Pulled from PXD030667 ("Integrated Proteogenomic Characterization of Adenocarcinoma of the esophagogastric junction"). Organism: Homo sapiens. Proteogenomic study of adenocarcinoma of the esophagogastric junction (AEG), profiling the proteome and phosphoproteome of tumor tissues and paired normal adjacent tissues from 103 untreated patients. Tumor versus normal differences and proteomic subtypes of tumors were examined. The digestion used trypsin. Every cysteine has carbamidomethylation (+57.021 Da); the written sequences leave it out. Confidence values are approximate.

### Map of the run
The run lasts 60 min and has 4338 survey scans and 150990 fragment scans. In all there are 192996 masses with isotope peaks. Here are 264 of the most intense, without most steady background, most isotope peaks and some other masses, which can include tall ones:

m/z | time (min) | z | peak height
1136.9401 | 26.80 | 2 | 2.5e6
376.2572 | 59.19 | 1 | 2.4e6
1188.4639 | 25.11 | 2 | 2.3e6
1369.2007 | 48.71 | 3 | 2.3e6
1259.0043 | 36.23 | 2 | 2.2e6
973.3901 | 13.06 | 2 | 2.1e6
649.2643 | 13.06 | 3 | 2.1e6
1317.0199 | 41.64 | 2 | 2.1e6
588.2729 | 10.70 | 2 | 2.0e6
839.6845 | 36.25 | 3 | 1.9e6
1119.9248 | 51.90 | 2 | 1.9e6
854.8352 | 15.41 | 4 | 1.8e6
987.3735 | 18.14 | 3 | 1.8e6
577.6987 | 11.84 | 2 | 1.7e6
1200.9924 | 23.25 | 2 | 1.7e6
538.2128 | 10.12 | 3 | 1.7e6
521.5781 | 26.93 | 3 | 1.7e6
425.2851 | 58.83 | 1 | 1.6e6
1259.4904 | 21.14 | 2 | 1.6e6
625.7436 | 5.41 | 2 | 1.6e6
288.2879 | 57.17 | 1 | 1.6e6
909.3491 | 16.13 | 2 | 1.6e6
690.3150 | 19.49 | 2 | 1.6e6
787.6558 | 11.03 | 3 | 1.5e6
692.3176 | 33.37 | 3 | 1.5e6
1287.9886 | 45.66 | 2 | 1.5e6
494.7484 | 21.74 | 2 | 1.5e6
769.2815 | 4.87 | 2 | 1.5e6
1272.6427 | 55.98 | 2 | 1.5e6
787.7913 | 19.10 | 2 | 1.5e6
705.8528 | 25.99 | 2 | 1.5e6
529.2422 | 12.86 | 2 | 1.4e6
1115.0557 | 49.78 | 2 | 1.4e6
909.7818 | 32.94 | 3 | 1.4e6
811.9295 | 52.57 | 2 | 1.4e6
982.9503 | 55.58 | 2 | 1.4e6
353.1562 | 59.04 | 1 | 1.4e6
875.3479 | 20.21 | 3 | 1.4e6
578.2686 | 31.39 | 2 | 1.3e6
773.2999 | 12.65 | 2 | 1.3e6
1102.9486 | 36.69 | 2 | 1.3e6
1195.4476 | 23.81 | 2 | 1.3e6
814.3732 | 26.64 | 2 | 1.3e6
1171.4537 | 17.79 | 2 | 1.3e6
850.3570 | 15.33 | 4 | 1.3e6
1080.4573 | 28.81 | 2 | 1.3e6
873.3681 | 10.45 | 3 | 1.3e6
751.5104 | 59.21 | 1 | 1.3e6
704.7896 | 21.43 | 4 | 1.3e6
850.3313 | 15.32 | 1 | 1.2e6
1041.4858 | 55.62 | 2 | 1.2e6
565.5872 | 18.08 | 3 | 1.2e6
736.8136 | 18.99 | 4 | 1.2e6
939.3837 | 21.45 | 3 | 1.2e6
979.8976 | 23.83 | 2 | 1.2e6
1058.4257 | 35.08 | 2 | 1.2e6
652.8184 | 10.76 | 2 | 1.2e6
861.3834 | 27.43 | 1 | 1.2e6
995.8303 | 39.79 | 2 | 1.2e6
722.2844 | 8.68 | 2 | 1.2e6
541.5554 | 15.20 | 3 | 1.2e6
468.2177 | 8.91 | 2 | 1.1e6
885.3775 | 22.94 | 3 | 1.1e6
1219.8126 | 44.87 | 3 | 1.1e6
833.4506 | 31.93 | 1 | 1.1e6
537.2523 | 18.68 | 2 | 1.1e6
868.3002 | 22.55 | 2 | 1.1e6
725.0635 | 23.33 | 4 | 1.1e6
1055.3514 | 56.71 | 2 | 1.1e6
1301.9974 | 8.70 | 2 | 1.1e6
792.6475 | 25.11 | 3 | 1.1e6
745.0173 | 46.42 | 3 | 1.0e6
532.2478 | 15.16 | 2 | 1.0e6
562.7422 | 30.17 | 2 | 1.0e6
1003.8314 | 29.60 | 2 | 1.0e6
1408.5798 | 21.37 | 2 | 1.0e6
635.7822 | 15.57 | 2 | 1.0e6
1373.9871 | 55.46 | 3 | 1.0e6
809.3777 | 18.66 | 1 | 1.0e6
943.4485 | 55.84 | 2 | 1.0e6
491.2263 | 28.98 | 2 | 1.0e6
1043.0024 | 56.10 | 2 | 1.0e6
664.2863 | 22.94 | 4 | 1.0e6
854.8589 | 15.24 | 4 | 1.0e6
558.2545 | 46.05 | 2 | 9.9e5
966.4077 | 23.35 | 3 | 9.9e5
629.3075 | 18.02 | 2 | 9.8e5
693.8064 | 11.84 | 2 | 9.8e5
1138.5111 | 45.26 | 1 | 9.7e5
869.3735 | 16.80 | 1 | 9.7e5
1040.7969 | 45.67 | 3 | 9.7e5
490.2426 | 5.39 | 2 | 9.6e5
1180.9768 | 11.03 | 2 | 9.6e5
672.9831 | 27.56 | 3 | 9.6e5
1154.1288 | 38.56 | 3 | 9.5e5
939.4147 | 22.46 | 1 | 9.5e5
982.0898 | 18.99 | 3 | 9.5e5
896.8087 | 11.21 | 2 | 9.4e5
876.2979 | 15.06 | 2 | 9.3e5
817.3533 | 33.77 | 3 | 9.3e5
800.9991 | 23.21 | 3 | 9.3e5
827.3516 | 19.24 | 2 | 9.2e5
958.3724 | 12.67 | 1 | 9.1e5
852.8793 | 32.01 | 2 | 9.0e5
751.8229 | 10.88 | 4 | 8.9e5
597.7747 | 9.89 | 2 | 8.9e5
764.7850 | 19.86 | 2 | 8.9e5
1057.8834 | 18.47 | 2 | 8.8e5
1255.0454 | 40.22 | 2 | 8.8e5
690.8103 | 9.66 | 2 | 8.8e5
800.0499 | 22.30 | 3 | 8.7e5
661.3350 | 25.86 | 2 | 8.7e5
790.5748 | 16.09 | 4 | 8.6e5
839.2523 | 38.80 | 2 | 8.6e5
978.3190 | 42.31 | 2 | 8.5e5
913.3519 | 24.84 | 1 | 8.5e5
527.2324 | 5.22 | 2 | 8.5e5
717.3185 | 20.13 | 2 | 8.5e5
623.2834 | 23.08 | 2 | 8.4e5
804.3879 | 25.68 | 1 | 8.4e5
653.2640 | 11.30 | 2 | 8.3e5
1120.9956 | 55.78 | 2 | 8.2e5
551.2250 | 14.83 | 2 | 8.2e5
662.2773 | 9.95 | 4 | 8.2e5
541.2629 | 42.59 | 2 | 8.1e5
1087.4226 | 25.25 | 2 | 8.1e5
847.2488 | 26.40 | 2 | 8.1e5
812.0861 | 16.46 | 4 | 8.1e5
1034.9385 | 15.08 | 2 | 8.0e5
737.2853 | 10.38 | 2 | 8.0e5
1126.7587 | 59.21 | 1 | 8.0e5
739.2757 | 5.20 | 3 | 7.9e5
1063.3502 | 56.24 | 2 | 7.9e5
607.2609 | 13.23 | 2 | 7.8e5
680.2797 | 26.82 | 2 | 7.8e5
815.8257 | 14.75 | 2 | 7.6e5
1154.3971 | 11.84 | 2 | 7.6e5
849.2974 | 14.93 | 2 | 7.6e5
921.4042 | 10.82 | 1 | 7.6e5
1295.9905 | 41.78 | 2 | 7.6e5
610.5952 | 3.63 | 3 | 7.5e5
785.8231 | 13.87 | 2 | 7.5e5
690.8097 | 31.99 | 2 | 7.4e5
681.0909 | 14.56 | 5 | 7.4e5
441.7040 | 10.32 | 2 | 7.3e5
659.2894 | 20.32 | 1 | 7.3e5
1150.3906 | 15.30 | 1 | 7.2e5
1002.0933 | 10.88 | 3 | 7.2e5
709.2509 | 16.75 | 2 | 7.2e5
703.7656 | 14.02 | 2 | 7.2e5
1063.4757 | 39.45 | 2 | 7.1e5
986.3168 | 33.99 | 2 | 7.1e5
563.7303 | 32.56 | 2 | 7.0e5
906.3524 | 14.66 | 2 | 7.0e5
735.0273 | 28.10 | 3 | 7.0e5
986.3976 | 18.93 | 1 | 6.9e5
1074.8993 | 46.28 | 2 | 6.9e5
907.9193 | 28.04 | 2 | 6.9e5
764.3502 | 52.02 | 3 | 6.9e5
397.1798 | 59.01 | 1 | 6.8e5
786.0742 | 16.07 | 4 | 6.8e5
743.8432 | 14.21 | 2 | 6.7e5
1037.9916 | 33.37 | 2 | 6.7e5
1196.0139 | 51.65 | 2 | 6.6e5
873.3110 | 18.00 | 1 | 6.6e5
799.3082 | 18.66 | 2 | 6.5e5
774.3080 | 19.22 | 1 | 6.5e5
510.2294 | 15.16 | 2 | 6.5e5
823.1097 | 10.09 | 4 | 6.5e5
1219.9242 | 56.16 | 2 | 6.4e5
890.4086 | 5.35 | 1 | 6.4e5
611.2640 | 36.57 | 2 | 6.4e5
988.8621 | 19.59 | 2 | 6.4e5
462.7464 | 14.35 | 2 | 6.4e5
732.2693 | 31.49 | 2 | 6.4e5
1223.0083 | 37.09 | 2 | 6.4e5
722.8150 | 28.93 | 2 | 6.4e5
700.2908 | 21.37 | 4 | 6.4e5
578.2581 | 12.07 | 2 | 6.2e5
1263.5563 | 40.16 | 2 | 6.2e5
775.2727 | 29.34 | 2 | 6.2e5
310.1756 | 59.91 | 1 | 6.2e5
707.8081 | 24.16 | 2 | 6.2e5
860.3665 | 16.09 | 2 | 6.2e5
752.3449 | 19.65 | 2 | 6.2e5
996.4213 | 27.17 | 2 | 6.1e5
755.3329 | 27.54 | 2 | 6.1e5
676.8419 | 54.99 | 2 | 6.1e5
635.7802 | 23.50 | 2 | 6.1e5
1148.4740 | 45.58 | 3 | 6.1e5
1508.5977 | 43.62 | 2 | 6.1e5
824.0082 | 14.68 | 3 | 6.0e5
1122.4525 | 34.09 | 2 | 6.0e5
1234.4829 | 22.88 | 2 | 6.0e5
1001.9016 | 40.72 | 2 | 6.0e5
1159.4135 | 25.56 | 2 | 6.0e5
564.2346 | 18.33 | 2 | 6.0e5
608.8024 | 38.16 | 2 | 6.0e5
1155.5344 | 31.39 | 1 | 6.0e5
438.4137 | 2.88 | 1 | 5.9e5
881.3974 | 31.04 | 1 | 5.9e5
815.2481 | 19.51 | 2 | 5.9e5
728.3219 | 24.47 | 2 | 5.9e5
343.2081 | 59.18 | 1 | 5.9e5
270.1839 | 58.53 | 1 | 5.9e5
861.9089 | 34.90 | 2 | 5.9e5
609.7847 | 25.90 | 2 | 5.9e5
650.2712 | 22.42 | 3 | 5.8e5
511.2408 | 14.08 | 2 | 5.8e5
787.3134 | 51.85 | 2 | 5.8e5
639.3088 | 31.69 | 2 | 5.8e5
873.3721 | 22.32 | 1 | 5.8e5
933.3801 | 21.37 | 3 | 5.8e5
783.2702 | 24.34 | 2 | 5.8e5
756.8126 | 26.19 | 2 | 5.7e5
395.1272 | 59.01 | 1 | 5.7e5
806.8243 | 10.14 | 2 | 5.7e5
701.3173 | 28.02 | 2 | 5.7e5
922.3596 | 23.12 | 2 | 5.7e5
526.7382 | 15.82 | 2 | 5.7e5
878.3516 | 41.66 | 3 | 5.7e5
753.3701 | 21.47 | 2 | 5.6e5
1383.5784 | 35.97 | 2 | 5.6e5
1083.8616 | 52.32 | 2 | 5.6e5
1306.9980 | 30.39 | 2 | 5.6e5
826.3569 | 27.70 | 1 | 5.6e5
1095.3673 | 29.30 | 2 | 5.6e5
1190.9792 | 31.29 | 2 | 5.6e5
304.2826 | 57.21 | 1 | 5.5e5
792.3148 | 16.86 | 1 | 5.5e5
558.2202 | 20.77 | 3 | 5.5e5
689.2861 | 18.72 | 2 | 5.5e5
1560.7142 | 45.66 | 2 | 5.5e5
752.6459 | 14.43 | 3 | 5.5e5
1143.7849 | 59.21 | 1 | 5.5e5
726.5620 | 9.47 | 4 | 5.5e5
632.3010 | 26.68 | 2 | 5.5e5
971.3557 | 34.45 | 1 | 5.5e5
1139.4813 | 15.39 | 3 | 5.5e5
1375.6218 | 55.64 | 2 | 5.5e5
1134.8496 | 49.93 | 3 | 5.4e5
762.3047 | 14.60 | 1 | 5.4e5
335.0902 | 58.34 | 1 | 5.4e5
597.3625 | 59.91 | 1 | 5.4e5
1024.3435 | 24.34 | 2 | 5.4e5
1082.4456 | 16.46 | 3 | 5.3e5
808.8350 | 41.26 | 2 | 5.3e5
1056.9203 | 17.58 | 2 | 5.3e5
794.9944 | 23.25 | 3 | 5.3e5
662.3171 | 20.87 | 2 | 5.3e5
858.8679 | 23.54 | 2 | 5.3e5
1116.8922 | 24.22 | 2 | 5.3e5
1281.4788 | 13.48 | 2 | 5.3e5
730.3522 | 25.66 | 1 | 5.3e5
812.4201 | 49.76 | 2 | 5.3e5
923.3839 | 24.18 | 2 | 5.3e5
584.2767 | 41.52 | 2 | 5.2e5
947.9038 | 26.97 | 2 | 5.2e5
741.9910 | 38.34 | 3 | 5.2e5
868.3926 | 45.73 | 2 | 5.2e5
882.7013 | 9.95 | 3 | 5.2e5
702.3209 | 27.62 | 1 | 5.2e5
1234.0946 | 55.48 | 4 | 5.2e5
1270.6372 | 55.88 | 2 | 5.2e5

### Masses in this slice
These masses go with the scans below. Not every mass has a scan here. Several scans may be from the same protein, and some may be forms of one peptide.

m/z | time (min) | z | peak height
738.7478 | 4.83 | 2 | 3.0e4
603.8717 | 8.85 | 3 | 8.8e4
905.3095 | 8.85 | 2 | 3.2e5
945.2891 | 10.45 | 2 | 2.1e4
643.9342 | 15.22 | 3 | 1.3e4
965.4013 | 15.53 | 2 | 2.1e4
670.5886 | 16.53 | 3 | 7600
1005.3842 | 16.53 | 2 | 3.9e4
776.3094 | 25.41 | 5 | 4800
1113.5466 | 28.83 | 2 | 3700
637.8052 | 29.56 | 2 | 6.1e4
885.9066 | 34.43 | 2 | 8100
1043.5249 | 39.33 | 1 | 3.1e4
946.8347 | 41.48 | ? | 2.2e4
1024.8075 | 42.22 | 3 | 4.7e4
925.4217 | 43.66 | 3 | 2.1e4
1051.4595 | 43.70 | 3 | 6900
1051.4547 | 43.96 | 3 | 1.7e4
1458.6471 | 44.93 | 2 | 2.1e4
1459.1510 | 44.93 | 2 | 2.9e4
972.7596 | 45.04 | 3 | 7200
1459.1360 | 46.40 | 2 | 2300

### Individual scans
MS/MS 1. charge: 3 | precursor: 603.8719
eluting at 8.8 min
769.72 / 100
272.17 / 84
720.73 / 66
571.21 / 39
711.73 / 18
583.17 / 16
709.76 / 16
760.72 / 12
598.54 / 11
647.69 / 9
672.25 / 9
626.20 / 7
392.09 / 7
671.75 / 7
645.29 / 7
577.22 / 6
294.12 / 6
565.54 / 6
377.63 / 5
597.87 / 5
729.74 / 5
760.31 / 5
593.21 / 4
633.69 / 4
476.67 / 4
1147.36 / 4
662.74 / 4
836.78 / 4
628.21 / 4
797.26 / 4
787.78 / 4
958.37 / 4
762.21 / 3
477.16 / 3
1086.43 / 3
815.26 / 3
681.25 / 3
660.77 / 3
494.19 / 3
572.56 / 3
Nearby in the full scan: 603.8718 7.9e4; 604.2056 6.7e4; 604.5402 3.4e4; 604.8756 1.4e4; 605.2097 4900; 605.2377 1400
Hits: {"HSS[+79.9663]PHQS[+79.9663]EDEEDPR": "about even", "HS[+79.9663]SPHQS[+79.9663]EDEEDPR": "about even"}
Identified fragments (best match):
- 272.17: y2
- 294.12: b3-H3PO4
- 377.63: b6++
- 392.09: b3
- 476.67: b8-H3PO4++
- 571.21: precursor-H3PO4+++
- 583.17: b9++
- 597.87: precursor-H2O+++
- 626.20: b5
- 645.29: y5
- 647.69: b10++
- 660.77: y11-H3PO4++
- 709.76: y11++
- 720.73: b12-H3PO4++
- 760.31: y6
- 760.72: b12-H2O++
- 769.72: b12++
- 787.78: y13-H3PO4++
- 836.78: y13++
- 958.37: y8-H3PO4
- 1086.43: y9-H3PO4

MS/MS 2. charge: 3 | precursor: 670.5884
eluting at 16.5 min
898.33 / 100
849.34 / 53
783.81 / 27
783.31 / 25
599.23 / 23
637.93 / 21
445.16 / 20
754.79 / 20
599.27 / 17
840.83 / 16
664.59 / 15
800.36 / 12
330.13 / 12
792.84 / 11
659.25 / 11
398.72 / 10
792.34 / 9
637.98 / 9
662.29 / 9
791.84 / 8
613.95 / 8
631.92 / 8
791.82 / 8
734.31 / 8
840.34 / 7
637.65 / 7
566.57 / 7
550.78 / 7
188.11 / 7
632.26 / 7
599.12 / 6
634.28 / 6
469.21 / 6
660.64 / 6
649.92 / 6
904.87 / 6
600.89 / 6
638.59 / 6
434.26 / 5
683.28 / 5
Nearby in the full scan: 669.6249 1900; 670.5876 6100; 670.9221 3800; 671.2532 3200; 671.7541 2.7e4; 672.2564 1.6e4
Hits: {"DVDDGSGS[+79.9663]PHS[+79.9663]PHQLSSK": "highly likely"}
Identified fragments:
- 330.13: b3
- 398.72: y7++
- 434.26: y4
- 445.16: b4
- 599.23: y16+++
- 599.27: y10++
- 637.93: precursor-H3PO4+++
- 662.29: y12-H3PO4++
- 664.59: precursor-H2O+++
- 734.31: y14-H3PO4++
- 754.79: y13++
- 783.31: y14++
- 783.81: y14++ M+1
- 791.84: y15-H3PO4++
- 792.34: y15-H3PO4++ M+1
- 792.84: y15-H3PO4++ M+2
- 840.83: y15++
- 849.34: y16-H3PO4++
- 898.33: y16++

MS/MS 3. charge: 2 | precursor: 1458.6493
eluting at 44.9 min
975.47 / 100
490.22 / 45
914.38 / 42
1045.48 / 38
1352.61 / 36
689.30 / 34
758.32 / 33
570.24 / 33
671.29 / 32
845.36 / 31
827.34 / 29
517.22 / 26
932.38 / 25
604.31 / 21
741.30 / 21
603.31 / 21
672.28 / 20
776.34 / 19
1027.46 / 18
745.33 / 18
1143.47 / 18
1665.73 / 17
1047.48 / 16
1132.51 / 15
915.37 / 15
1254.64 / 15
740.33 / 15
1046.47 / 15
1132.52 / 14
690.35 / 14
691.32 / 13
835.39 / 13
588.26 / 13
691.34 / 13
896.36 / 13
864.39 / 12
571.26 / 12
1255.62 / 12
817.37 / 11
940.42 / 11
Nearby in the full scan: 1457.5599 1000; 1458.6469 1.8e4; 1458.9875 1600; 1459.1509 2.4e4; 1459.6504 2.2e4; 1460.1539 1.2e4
Hits: {"NSVDTATSSSLSTPSEPLS[+79.9663]PTSSLGEER": "highly likely"}
Identified fragments:
- 490.22: y4
- 517.22: b5
- 570.24: b6-H2O
- 588.26: b6
- 603.31: y5
- 671.29: b7-H2O
- 672.28: b7-NH3
- 689.30: b7
- 690.35: y6
- 758.32: b8-H2O
- 776.34: b8
- 845.36: b9-H2O
- 932.38: b10-H2O
- 975.47: y9
- 1027.46: y19++
- 1045.48: b11-H2O
- 1046.47: b11-NH3
- 1047.48: b11-NH3 M+1
- 1132.51: b12-H2O
- 1254.64: y12-H3PO4
- 1352.61: y12
- 1665.73: y15

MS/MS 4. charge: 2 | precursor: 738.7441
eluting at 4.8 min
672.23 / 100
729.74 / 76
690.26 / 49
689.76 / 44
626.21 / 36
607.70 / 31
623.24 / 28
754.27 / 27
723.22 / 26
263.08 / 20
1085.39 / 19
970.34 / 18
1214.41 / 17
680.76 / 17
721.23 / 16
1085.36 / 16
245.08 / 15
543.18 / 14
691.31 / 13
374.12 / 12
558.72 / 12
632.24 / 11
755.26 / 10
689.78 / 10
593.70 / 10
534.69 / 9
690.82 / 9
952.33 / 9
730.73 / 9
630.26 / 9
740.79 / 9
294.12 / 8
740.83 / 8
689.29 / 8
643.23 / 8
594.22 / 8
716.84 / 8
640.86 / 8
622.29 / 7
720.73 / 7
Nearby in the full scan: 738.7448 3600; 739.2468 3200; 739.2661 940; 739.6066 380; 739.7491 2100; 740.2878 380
Hits: {"HSS[+79.9663]PHQSEDEED": "more likely than not", "HS[+79.9663]SPHQSEDEED": "less likely"}
Identified fragments (best match):
- 245.08: y2-H2O
- 263.08: y2
- 294.12: b3-H3PO4
- 374.12: y3-H2O
- 534.69: y9-NH3++
- 543.18: b9++
- 558.72: b10-H3PO4++
- 607.70: b10++
- 623.24: b11-H3PO4++
- 626.21: b5
- 672.23: b11++
- 689.76: precursor-H3PO4++
- 690.26: precursor-H3PO4++ M+1
- 723.22: y6
- 729.74: precursor-H2O++
- 754.27: b6
- 952.33: b8-H2O
- 970.34: b8
- 1085.36: b9
- 1085.39: y9
- 1214.41: b10

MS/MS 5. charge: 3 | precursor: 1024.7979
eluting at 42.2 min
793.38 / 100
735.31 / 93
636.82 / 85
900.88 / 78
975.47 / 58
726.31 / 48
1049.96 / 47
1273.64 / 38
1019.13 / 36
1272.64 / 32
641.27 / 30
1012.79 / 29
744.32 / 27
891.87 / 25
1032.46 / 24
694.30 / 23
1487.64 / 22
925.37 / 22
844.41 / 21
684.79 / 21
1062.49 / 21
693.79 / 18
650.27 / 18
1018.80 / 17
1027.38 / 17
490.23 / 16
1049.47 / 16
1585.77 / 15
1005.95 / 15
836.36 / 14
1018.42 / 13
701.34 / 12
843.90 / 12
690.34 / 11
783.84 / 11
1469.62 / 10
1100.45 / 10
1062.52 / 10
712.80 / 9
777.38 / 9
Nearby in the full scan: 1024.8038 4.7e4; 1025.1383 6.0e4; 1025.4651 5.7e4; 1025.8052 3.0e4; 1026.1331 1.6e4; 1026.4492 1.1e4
Hits: {"RNS[+79.9663]VDTATSSSLSTPSEPLSPTSSLGEER": "about even", "RNSVDT[+79.9663]ATSSSLSTPSEPLSPTSSLGEER": "less likely", "RNSVDTAT[+79.9663]SSSLSTPSEPLSPTSSLGEER": "less likely", "RNSVDTATSSS[+79.9663]LSTPSEPLSPTSSLGEER": "less likely"}
Identified fragments (best match):
- 490.23: y4
- 636.82: y12++
- 641.27: b12-H2O++
- 650.27: b12++
- 684.79: b13-H2O++
- 690.34: y6
- 693.79: b13++
- 694.30: b13++ M+1
- 701.34: y13++
- 735.31: b14-H2O++
- 744.32: b14++
- 777.38: y7
- 783.84: b15-H2O++
- 793.38: y15++
- 836.36: b16++
- 843.90: y16++
- 844.41: y16++ M+1
- 891.87: b17-H2O++
- 900.88: b17++
- 925.37: b8
- 975.47: y9
- 1005.95: b19++
- 1018.80: precursor-H2O+++
- 1019.13: precursor-NH3+++
- 1049.47: b20++
- 1062.52: y10
- 1272.64: y12
- 1273.64: y12 M+1
- 1469.62: b14-H2O
- 1487.64: b14
- 1585.77: y15

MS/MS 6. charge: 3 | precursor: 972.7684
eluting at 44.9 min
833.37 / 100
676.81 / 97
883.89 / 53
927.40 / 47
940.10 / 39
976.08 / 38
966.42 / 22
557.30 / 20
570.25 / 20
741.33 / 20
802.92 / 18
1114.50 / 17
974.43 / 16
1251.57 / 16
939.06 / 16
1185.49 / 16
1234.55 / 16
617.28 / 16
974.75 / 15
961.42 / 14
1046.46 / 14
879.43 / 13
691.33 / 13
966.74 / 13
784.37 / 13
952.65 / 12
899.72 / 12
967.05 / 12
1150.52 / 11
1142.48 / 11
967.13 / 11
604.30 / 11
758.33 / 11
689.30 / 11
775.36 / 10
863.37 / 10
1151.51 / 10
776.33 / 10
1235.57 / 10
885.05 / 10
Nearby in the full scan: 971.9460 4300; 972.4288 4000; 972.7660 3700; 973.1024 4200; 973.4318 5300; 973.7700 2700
Hits: {"NSVDTATSSSLSTPSEPLSPTSS[+79.9663]LGEER": "about even", "NSVDTATSSSLSTPSEPLSPTS[+79.9663]SLGEER": "less likely", "NSVDTATSSSLSTPSEPLS[+79.9663]PTSSLGEER": "less likely"}
Identified fragments (best match):
- 570.25: b6-H2O
- 676.81: y12++
- 741.33: y13++
- 758.33: b8-H2O
- 776.33: b8
- 784.37: y15-H3PO4++
- 833.37: y15++
- 863.37: b9
- 883.89: y16++
- 927.40: y17++
- 940.10: precursor-H3PO4+++
- 1046.46: b11-NH3
- 1114.50: y21++
- 1142.48: y10
- 1150.52: b12
- 1234.55: b13-NH3
- 1251.57: b13

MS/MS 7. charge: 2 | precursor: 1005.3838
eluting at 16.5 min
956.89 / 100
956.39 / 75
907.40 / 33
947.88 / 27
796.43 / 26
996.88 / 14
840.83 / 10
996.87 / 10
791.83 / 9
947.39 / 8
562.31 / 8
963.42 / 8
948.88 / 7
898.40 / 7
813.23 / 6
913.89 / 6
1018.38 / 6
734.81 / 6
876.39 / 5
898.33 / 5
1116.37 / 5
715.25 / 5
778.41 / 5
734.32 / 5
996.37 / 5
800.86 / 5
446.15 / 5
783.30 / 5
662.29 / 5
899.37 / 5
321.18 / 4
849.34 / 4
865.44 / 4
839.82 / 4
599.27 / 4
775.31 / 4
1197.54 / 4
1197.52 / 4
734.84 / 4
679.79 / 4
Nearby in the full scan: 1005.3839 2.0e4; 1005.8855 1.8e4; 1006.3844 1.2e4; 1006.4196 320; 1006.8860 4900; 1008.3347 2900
The same neutral mass as scan 2, at another charge and at about the same time. Shared peaks include scan 2's y10++, y14++ and y16++.
Hits: {"DVDDGSGS[+79.9663]PHS[+79.9663]PHQLSSK": "highly likely", "DVDDGS[+79.9663]GSPHS[+79.9663]PHQLSSK": "less likely"}
Identified fragments (best match):
- 321.18: y3
- 562.31: y5
- 599.27: y10++
- 662.29: y12-H3PO4++
- 715.25: b8-H3PO4
- 734.32: y14-H3PO4++
- 734.81: y14-H3PO4++ M+1
- 778.41: y7-H2O
- 783.30: y14++
- 791.83: y15-H3PO4++
- 796.43: y7
- 813.23: b8
- 839.82: b16-H3PO4++
- 849.34: y16-H3PO4++
- 865.44: y8-H3PO4
- 898.33: y16++
- 956.39: precursor-H3PO4++
- 956.89: precursor-H3PO4++ M+1
- 963.42: y8
- 996.37: precursor-H2O++
- 996.87: precursor-NH3++
- 1116.37: b11-H3PO4
- 1197.54: y10

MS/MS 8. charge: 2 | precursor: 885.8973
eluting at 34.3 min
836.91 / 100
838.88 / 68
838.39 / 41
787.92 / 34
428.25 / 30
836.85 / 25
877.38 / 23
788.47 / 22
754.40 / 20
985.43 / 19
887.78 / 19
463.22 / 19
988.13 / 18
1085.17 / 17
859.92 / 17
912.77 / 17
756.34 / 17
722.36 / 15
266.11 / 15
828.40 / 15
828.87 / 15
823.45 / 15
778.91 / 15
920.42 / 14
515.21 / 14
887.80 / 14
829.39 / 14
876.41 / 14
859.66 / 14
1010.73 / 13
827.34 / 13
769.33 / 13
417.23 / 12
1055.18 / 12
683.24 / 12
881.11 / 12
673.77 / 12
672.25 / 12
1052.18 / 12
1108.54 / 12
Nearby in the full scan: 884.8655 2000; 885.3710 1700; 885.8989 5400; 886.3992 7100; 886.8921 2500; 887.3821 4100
Hits: {"YPRPAS[+79.9663]VPPS[+79.9663]PSLSR": "less likely", "YPRPAS[+79.9663]VPPSPSLS[+79.9663]R": "less likely", "YPRPAS[+79.9663]VPPSPS[+79.9663]LSR": "less likely", "YPRPASVPPS[+79.9663]PSLS[+79.9663]R": "less likely"}
Identified fragments (best match):
- 417.23: b3
- 836.91: precursor-H3PO4++
- 877.38: precursor-NH3++
- 920.42: y8

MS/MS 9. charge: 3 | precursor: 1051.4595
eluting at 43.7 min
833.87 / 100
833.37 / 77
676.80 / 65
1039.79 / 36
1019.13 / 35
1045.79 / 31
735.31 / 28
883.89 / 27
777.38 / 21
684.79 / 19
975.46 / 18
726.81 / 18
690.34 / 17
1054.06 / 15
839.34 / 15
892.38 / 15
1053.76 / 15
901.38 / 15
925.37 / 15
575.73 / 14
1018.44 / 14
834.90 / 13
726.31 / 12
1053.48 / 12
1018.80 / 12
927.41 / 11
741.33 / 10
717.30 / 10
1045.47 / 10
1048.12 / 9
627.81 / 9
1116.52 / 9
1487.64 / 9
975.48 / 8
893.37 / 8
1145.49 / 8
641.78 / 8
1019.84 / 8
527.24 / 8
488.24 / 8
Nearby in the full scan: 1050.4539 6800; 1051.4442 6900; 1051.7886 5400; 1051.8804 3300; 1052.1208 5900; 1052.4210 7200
Hits: {"RNS[+79.9663]VDTATSSSLSTPSEPLS[+79.9663]PTSSLGEER": "about even", "RNSVDT[+79.9663]ATSSSLSTPSEPLS[+79.9663]PTSSLGEER": "less likely", "RNSVDTAT[+79.9663]SSSLSTPSEPLS[+79.9663]PTSSLGEER": "less likely"}
Identified fragments (best match):
- 488.24: y9++
- 627.81: y12-H3PO4++
- 641.78: b12-NH3++
- 676.80: y12++
- 684.79: b13-H2O++
- 690.34: y6
- 735.31: b14-H2O++
- 741.33: y13++
- 777.38: y7
- 833.37: y15++
- 833.87: y15++ M+1
- 834.90: y16-H3PO4++
- 883.89: y16++
- 892.38: b17-NH3++
- 925.37: b8
- 927.41: y17++
- 975.48: y9
- 1018.80: precursor-H3PO4+++
- 1019.13: precursor-H3PO4+++ M+1
- 1045.47: precursor-H2O+++
- 1045.79: precursor-NH3+++
- 1487.64: b14

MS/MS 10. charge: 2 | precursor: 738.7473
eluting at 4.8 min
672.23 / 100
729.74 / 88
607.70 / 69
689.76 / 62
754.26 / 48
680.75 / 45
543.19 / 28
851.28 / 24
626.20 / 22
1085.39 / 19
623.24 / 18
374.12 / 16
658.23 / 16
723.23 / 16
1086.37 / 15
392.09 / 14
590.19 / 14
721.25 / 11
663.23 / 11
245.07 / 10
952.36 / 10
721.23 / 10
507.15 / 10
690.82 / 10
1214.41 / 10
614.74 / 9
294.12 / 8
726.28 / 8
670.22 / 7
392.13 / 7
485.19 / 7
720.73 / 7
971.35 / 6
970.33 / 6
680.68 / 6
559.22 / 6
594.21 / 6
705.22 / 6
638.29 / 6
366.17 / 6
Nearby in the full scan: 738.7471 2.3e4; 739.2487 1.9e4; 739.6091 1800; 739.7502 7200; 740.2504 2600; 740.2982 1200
Hits: {"HSS[+79.9663]PHQSEDEED": "more likely than not", "HS[+79.9663]SPHQSEDEED": "less likely"}
Identified fragments (best match):
- 245.07: y2-H2O
- 294.12: b3-H3PO4
- 374.12: y3-H2O
- 392.09: b3
- 392.13: y3
- 507.15: y4
- 543.19: b9++
- 607.70: b10++
- 623.24: b11-H3PO4++
- 626.20: b5
- 663.23: b11-H2O++
- 670.22: y11++
- 672.23: b11++
- 689.76: precursor-H3PO4++
- 705.22: y6-H2O
- 723.23: y6
- 729.74: precursor-H2O++
- 754.26: b6
- 851.28: y7
- 970.33: b8
- 1085.39: y9
- 1214.41: b10

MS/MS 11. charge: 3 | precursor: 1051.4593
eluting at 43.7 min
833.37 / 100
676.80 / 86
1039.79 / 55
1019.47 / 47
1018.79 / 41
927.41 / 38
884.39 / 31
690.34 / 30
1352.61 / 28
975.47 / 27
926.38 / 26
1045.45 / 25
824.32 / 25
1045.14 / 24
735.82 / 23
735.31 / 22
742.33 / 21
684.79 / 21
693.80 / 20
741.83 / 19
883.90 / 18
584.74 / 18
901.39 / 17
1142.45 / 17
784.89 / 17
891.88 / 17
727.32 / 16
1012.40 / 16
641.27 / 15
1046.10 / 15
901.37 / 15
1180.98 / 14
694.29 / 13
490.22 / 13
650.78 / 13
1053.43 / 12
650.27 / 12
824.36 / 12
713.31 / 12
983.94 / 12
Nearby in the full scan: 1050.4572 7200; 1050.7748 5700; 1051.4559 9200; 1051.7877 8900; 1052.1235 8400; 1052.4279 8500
Hits: {"RNS[+79.9663]VDTATSSSLSTPSEPLS[+79.9663]PTSSLGEER": "less likely", "RNSVDTATSSS[+79.9663]LSTPSEPLS[+79.9663]PTSSLGEER": "less likely", "RNSVDT[+79.9663]ATSSSLSTPSEPLS[+79.9663]PTSSLGEER": "less likely", "RNSVDTATSSSLS[+79.9663]TPSEPLS[+79.9663]PTSSLGEER": "less likely"}
Identified fragments (best match):
- 490.22: y4
- 584.74: b11-H2O++
- 641.27: b12-H2O++
- 650.27: b12++
- 650.78: b12++ M+1
- 676.80: y12++
- 684.79: b13-H2O++
- 690.34: y6
- 693.80: b13++
- 735.31: b14-H2O++
- 735.82: b14-NH3++
- 824.32: b7
- 824.36: y15-H2O++
- 833.37: y15++
- 883.90: y16++
- 884.39: y16++ M+1
- 891.88: b17-H2O++
- 927.41: y17++
- 975.47: y9
- 983.94: y18++
- 1012.40: b9
- 1018.79: precursor-H3PO4+++
- 1045.45: precursor-H2O+++
- 1142.45: y10
- 1352.61: y12

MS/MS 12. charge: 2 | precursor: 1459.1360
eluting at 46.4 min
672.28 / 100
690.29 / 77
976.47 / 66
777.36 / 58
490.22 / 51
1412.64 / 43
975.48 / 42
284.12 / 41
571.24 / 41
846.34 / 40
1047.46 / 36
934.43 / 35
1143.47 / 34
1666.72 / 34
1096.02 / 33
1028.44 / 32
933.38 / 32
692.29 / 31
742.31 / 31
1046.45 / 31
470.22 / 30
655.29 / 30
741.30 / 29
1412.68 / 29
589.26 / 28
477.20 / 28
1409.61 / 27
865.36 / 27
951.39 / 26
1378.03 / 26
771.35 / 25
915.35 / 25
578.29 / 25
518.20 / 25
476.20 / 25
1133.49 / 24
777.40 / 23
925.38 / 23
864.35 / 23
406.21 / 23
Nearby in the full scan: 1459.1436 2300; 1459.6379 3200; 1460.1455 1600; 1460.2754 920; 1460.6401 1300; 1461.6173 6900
Hits: {"N[+0.9840]SVDTAT[+79.9663]SSSLSTPSEPLSPTSSLGEER": "about even", "NSVDTATSSSLSTPSEPLS[+79.9663]PTSSLGEER isolated at M+1": "less likely"}
Identified fragments (best match):
- 284.12: b3-H2O
- 490.22: y4
- 571.24: b6-H2O
- 589.26: b6
- 672.28: b7-H3PO4
- 777.36: y7
- 846.34: b9-H3PO4
- 933.38: b10-H3PO4
- 975.48: y9
- 1046.45: b11-H3PO4
- 1047.46: b11-H3PO4 M+1
- 1133.49: b12-H3PO4

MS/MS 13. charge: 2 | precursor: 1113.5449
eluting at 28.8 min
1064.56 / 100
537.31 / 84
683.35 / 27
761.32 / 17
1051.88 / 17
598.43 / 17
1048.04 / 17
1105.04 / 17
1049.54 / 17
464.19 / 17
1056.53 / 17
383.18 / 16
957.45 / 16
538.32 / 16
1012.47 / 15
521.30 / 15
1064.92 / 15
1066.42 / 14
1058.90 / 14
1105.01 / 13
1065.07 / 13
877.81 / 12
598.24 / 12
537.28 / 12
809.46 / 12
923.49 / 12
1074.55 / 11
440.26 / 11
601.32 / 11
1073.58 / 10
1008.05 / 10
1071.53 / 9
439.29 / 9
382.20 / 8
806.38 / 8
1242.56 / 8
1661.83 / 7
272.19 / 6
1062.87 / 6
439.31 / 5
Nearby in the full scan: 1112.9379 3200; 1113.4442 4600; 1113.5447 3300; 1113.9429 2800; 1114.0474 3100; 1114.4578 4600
Hits: {"DRPVSQPSLVGS[+79.9663]KEEPPPAR": "more likely than not", "DRPVSQPS[+79.9663]LVGSKEEPPPAR": "less likely"}
Identified fragments (best match):
- 440.26: y4
- 537.28: b5-H2O
- 537.31: y5
- 683.35: b6
- 923.49: y8
- 1049.54: y10-H3PO4
- 1064.56: precursor-H3PO4++
- 1105.04: precursor-NH3++

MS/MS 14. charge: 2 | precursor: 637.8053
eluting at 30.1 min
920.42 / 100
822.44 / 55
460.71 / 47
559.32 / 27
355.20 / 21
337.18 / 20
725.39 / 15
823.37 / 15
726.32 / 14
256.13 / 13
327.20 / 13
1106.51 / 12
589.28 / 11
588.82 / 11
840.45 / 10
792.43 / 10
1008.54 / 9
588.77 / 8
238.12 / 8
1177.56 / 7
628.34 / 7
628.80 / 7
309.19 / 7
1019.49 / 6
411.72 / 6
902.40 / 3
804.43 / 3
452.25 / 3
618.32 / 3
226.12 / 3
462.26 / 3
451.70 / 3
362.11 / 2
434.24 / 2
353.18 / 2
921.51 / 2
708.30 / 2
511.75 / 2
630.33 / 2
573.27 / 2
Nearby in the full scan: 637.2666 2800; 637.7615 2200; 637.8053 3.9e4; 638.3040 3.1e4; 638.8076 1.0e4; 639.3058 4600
Hits: {"PASVPPS[+79.9663]PSLSR": "almost certain"}
Identified fragments:
- 238.12: b3-H2O
- 256.13: b3
- 327.20: a4
- 337.18: b4-H2O
- 355.20: b4
- 362.11: int PPS[+79.9663]
- 411.72: y8-H3PO4++
- 434.24: b5-H2O
- 451.70: y8-H2O++
- 452.25: b5
- 460.71: y8++
- 462.26: y4
- 559.32: y5
- 588.82: precursor-H3PO4++
- 589.28: y11++
- 618.32: b7-H3PO4
- 628.34: y6-H3PO4
- 628.80: precursor-H2O++
- 708.30: y6-H2O
- 725.39: y7-H3PO4
- 726.32: y6
- 822.44: y8-H3PO4
- 823.37: y7
- 902.40: y8-H2O
- 920.42: y8
- 921.51: y9-H3PO4
- 1008.54: y10-H3PO4
- 1019.49: y9
- 1106.51: y10
- 1177.56: y11

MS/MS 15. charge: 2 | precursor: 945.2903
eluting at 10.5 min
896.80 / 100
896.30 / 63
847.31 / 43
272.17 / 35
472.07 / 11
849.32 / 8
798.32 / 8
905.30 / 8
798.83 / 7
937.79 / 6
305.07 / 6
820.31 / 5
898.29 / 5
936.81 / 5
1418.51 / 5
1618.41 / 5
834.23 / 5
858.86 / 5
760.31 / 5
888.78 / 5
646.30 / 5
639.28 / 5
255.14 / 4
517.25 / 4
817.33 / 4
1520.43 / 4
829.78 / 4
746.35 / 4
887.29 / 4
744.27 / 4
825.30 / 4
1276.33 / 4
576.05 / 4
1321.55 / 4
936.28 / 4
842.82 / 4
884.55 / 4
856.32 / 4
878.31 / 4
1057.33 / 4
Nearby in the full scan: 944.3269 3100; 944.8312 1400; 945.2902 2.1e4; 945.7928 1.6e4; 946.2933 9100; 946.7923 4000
Hits: {"HS[+79.9663]S[+79.9663]PHQS[+79.9663]EDEEDPR": "about even"}
Identified fragments:
- 255.14: y2-NH3
- 272.17: y2
- 305.07: b2
- 472.07: b3
- 744.27: y12-H3PO4++
- 760.31: y6
- 834.23: b6
- 896.30: precursor-H3PO4++
- 896.80: precursor-H3PO4++ M+1
- 936.28: precursor-H2O++
- 1418.51: y11
- 1520.43: b12-H3PO4
- 1618.41: b12

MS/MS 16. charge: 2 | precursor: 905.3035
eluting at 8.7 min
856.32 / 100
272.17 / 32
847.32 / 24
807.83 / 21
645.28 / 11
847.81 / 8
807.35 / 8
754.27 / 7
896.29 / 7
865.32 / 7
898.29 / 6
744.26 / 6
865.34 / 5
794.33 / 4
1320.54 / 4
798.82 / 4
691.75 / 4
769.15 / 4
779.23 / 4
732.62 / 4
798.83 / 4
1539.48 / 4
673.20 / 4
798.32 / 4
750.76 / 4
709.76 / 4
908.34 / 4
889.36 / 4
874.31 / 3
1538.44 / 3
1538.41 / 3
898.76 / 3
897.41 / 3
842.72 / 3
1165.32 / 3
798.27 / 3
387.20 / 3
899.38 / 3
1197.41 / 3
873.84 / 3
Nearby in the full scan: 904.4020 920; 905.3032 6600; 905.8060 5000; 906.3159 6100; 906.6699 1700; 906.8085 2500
Hits: {"HSS[+79.9663]PHQS[+79.9663]EDEEDPR": "highly likely", "HS[+79.9663]SPHQS[+79.9663]EDEEDPR": "less likely"}
Identified fragments (best match):
- 272.17: y2
- 387.20: y3
- 645.28: y5
- 709.76: y11++
- 744.26: y12-H3PO4++
- 754.27: b6
- 856.32: precursor-H3PO4++
- 889.36: y7
- 896.29: precursor-H2O++
- 1165.32: b9
- 1320.54: y11-H3PO4
- 1538.44: b12

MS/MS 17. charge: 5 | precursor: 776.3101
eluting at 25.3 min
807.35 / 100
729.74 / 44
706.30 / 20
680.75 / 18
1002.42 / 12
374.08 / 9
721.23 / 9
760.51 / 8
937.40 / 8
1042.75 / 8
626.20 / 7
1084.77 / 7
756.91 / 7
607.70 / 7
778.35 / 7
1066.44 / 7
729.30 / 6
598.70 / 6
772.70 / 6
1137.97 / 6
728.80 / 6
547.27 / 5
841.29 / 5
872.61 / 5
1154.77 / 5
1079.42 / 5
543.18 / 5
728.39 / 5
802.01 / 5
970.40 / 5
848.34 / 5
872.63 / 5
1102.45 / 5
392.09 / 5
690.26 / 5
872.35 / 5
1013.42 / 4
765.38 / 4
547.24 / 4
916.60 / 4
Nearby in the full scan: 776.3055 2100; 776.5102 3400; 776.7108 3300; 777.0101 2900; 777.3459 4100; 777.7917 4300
Hits: {"HSS[+79.9663]PHQSEDEEDPRNGPLEEDGERYDEDEEAAK isolated at M+1": "less likely", "HS[+79.9663]SPHQSEDEEDPRN[+0.9840]GPLEEDGERYDEDEEAAK": "less likely", "HS[+79.9663]SPHQSEDEEDPRNGPLEEDGERYDEDEEAAK isolated at M+1": "less likely"}
Identified fragments (best match):
- 374.08: b3-H2O
- 392.09: b3
- 543.18: b9++
- 547.27: y5
- 598.70: b10-H2O++
- 607.70: b10++
- 626.20: b5
- 680.75: b12-H3PO4++
- 706.30: y12++
- 721.23: b12-NH3++
- 729.74: b12++
- 772.70: precursor-NH3^5
- 841.29: b7
- 872.35: b8-H3PO4
- 1102.45: b19-H2O++

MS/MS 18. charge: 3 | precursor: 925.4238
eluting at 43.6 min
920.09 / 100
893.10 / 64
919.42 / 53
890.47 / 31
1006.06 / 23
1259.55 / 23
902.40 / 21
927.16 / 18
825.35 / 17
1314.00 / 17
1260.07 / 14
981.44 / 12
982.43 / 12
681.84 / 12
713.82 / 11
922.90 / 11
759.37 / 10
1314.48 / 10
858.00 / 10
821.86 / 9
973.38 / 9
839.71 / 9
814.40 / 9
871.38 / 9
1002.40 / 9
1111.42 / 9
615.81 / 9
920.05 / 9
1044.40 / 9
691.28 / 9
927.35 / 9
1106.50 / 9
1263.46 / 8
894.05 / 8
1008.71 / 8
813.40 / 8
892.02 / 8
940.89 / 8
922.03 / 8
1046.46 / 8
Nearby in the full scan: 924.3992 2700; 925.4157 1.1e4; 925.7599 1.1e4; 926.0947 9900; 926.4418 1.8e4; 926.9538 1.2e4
Hits: {"EKPELSEPSHLNGPSS[+79.9663]DPEAAFLSR": "less likely", "EKPELSEPS[+79.9663]HLNGPSSDPEAAFLSR": "less likely", "EKPELSEPSHLNGPS[+79.9663]SDPEAAFLSR": "less likely"}
Identified fragments (best match):
- 615.81: b11-NH3++
- 813.40: b7
- 839.71: y23+++
- 890.47: y8
- 919.42: precursor-H2O+++
- 981.44: y18++
- 982.43: b18-H2O++
- 1259.55: y11

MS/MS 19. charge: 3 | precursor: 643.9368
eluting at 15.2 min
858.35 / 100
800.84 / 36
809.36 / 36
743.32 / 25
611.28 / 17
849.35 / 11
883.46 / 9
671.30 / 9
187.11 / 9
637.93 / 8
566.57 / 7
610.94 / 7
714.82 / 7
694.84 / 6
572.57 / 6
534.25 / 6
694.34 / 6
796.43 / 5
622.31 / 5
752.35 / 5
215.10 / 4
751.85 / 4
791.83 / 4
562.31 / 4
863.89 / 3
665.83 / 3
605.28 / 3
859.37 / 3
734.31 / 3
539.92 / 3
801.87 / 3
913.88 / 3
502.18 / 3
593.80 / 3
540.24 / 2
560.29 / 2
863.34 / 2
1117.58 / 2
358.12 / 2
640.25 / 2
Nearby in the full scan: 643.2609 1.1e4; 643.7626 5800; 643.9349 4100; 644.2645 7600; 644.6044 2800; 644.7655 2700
Relative to scan 2, this peptide measures about 79.95 Da lighter. Moved by the same mass, divided by the ion's charge: scan 2's y13++ to 714.82, y14++ to 743.32, y15++ to 800.84, y16++ to 858.35, y16+++ to 572.57.
Hits: {"DVDDGSGS[+79.9663]PHSPHQLSSK": "almost certain"}
Identified fragments:
- 187.11: a2
- 215.10: b2
- 502.18: b5
- 562.31: y5
- 572.57: y16+++
- 593.80: y11-H3PO4++
- 611.28: precursor-H3PO4+++
- 622.31: y12-H3PO4++
- 637.93: precursor-H2O+++
- 665.83: y13-H3PO4++
- 671.30: y12++
- 694.34: y14-H3PO4++
- 694.84: y14-H3PO4++ M+1
- 714.82: y13++
- 734.31: y14-H2O++
- 743.32: y14++
- 751.85: y15-H3PO4++
- 752.35: y15-H3PO4++ M+1
- 791.83: y15-H2O++
- 796.43: y7
- 800.84: y15++
- 809.36: y16-H3PO4++
- 849.35: y16-H2O++
- 858.35: y16++
- 883.46: y8

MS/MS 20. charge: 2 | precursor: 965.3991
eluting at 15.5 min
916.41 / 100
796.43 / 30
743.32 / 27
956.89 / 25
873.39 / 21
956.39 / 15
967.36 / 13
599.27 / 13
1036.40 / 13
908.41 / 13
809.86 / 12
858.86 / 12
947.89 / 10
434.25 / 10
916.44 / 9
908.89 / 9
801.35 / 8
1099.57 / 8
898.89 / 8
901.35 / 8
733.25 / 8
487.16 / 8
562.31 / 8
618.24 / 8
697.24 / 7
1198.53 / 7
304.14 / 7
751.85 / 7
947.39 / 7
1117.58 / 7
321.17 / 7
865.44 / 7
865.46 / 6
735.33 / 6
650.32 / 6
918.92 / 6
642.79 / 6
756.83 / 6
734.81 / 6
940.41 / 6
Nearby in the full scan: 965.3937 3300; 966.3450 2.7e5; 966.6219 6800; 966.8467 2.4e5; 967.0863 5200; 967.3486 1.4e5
The same neutral mass as scan 19, in a different charge state and at about the same time. A modification may sit on another residue here, which would move the fragments between the two sites. Recurring here: that scan's y5, y7 and y14++.
Hits: {"DVDDGSGSPHS[+79.9663]PHQLSSK": "highly likely", "DVDDGSGS[+79.9663]PHSPHQLSSK": "less likely"}
Identified fragments (best match):
- 321.17: y3
- 434.25: y4
- 562.31: y5
- 599.27: y10++
- 642.79: y11++
- 733.25: b8
- 734.81: y14-NH3++
- 743.32: y14++
- 751.85: y15-H3PO4++
- 796.43: y7
- 865.46: y8-H3PO4
- 898.89: y17-H2O++
- 916.41: precursor-H3PO4++
- 956.39: precursor-H2O++
- 956.89: precursor-NH3++
- 967.36: b10
- 1036.40: b11-H3PO4
- 1099.57: y10-H3PO4

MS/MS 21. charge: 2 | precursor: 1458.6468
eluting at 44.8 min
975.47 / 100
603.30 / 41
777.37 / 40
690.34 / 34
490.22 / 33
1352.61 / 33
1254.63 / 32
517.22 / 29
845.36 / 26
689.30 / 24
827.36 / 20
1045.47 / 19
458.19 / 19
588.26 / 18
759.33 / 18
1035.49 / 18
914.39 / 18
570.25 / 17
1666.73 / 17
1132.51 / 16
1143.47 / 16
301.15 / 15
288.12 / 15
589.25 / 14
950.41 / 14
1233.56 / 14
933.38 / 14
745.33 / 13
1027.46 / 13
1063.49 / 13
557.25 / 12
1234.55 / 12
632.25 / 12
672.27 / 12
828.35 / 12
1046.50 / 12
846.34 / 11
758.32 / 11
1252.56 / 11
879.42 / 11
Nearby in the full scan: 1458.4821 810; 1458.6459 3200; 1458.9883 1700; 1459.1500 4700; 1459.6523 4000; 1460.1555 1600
Same precursor as scan 3 and at about the same time. The peaks in common include that scan's b6, b7, y4, y5, y6, y9, y12 and y19++.
Hits: {"NSVDTATSSSLSTPSEPLS[+79.9663]PTSSLGEER": "highly likely"}
Identified fragments:
- 288.12: int DTA
- 301.15: b3
- 490.22: y4
- 517.22: b5
- 570.25: b6-H2O
- 588.26: b6
- 603.30: y5
- 672.27: b7-NH3
- 689.30: b7
- 690.34: y6
- 758.32: b8-H2O
- 777.37: y7
- 845.36: b9-H2O
- 846.34: b9-NH3
- 933.38: b10-NH3
- 950.41: b10
- 975.47: y9
- 1027.46: y19++
- 1035.49: a11
- 1045.47: b11-H2O
- 1063.49: b11
- 1132.51: b12-H2O
- 1233.56: b13-H2O
- 1234.55: b13-NH3
- 1254.63: y12-H3PO4
- 1352.61: y12

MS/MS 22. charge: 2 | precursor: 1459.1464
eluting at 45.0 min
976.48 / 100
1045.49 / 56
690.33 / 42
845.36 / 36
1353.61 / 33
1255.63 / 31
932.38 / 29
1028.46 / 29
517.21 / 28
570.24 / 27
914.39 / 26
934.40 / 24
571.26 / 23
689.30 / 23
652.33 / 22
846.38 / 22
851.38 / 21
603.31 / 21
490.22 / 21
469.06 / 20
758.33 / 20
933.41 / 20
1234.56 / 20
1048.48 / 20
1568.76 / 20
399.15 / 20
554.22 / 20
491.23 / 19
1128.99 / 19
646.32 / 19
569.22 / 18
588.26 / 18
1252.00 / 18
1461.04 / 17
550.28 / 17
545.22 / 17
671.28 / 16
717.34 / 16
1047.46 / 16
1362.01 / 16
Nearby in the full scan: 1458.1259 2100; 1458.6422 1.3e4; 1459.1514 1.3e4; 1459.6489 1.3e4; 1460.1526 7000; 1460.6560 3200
Hits: {"NSVDTATSSSLSTPSEPLS[+79.9663]PTSSLGEER isolated at M+1": "less likely", "NSVDTATSSSLSTPSEPLSPTS[+79.9663]SLGEER isolated at M+1": "less likely"}
Identified fragments (best match):
- 399.15: b4-NH3
- 490.22: y4
- 517.21: b5
- 570.24: b6-H2O
- 588.26: b6
- 603.31: y5
- 689.30: b7
- 690.33: y6
- 758.33: b8-H2O
- 845.36: b9-H2O
- 932.38: b10-H2O
- 1045.49: b11-H2O
- 1234.56: b13-NH3

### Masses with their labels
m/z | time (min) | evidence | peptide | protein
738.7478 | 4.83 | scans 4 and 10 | HSS[+79.9663]PHQSEDEED (site uncertain) | GYS1
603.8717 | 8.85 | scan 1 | HSS[+79.9663]PHQS[+79.9663]EDEEDPR (site uncertain) | GYS1
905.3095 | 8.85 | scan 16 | HSS[+79.9663]PHQS[+79.9663]EDEEDPR (site uncertain) | GYS1
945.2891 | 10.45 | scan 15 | HS[+79.9663]S[+79.9663]PHQS[+79.9663]EDEEDPR (uncertain) | GYS1, if the peptide is right
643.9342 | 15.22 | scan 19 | DVDDGSGS[+79.9663]PHSPHQLSSK | WNK1
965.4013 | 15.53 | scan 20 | DVDDGSGSPHS[+79.9663]PHQLSSK (site uncertain) | WNK1
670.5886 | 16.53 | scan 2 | DVDDGSGS[+79.9663]PHS[+79.9663]PHQLSSK | WNK1
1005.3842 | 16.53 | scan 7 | DVDDGSGS[+79.9663]PHS[+79.9663]PHQLSSK (site uncertain) | WNK1
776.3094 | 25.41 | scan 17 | HSS[+79.9663]PHQSEDEEDPRNGPLEEDGERYDEDEEAAK isolated at M+1 (modification uncertain) | GYS1
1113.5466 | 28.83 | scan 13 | DRPVSQPSLVGS[+79.9663]KEEPPPAR (site uncertain) | WNK1
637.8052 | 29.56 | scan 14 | PASVPPS[+79.9663]PSLSR | GYS1
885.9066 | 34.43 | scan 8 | YPRPAS[+79.9663]VPPS[+79.9663]PSLSR (only a guess) | GYS1, if the peptide is right
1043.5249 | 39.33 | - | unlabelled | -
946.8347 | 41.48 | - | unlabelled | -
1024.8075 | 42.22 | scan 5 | RNS[+79.9663]VDTATSSSLSTPSEPLSPTSSLGEER (only a guess) | GYS1, if the peptide is right
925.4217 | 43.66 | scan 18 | EKPELSEPSHLNGPSS[+79.9663]DPEAAFLSR (only a guess) | WNK1, if the peptide is right
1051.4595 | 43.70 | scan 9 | RNS[+79.9663]VDTATSSSLSTPSEPLS[+79.9663]PTSSLGEER (only a guess) | GYS1, if the peptide is right
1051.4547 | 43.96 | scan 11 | RNS[+79.9663]VDTATSSSLSTPSEPLS[+79.9663]PTSSLGEER (only a guess) | GYS1, if the peptide is right
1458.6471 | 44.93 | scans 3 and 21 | NSVDTATSSSLSTPSEPLS[+79.9663]PTSSLGEER | GYS1
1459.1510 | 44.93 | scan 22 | NSVDTATSSSLSTPSEPLS[+79.9663]PTSSLGEER isolated at M+1 (only a guess) | GYS1, if the peptide is right
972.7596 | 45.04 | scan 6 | NSVDTATSSSLSTPSEPLSPTSS[+79.9663]LGEER (site uncertain) | GYS1
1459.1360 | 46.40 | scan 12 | N[+0.9840]SVDTAT[+79.9663]SSSLSTPSEPLSPTSSLGEER (only a guess) | GYS1, if the peptide is right

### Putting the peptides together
- Scans 1, 3, 4, 6, 10, 14, 16, 17 and 21: 5 peptides of Glycogen [starch] synthase, muscle (GYS1, P13807). These scans cover residues 639-683 and 709-736 of its 737 residues. Scans 5, 8, 9, 11, 12, 15 and 22 may belong here too.
- Scans 2, 7, 13, 19 and 20: 2 peptides of Serine/threonine-protein kinase WNK1 (WNK1, Q9H4A3). These scans cover residues 163-182 and 2022-2039 of its 2382 residues. Scan 18 may belong here too.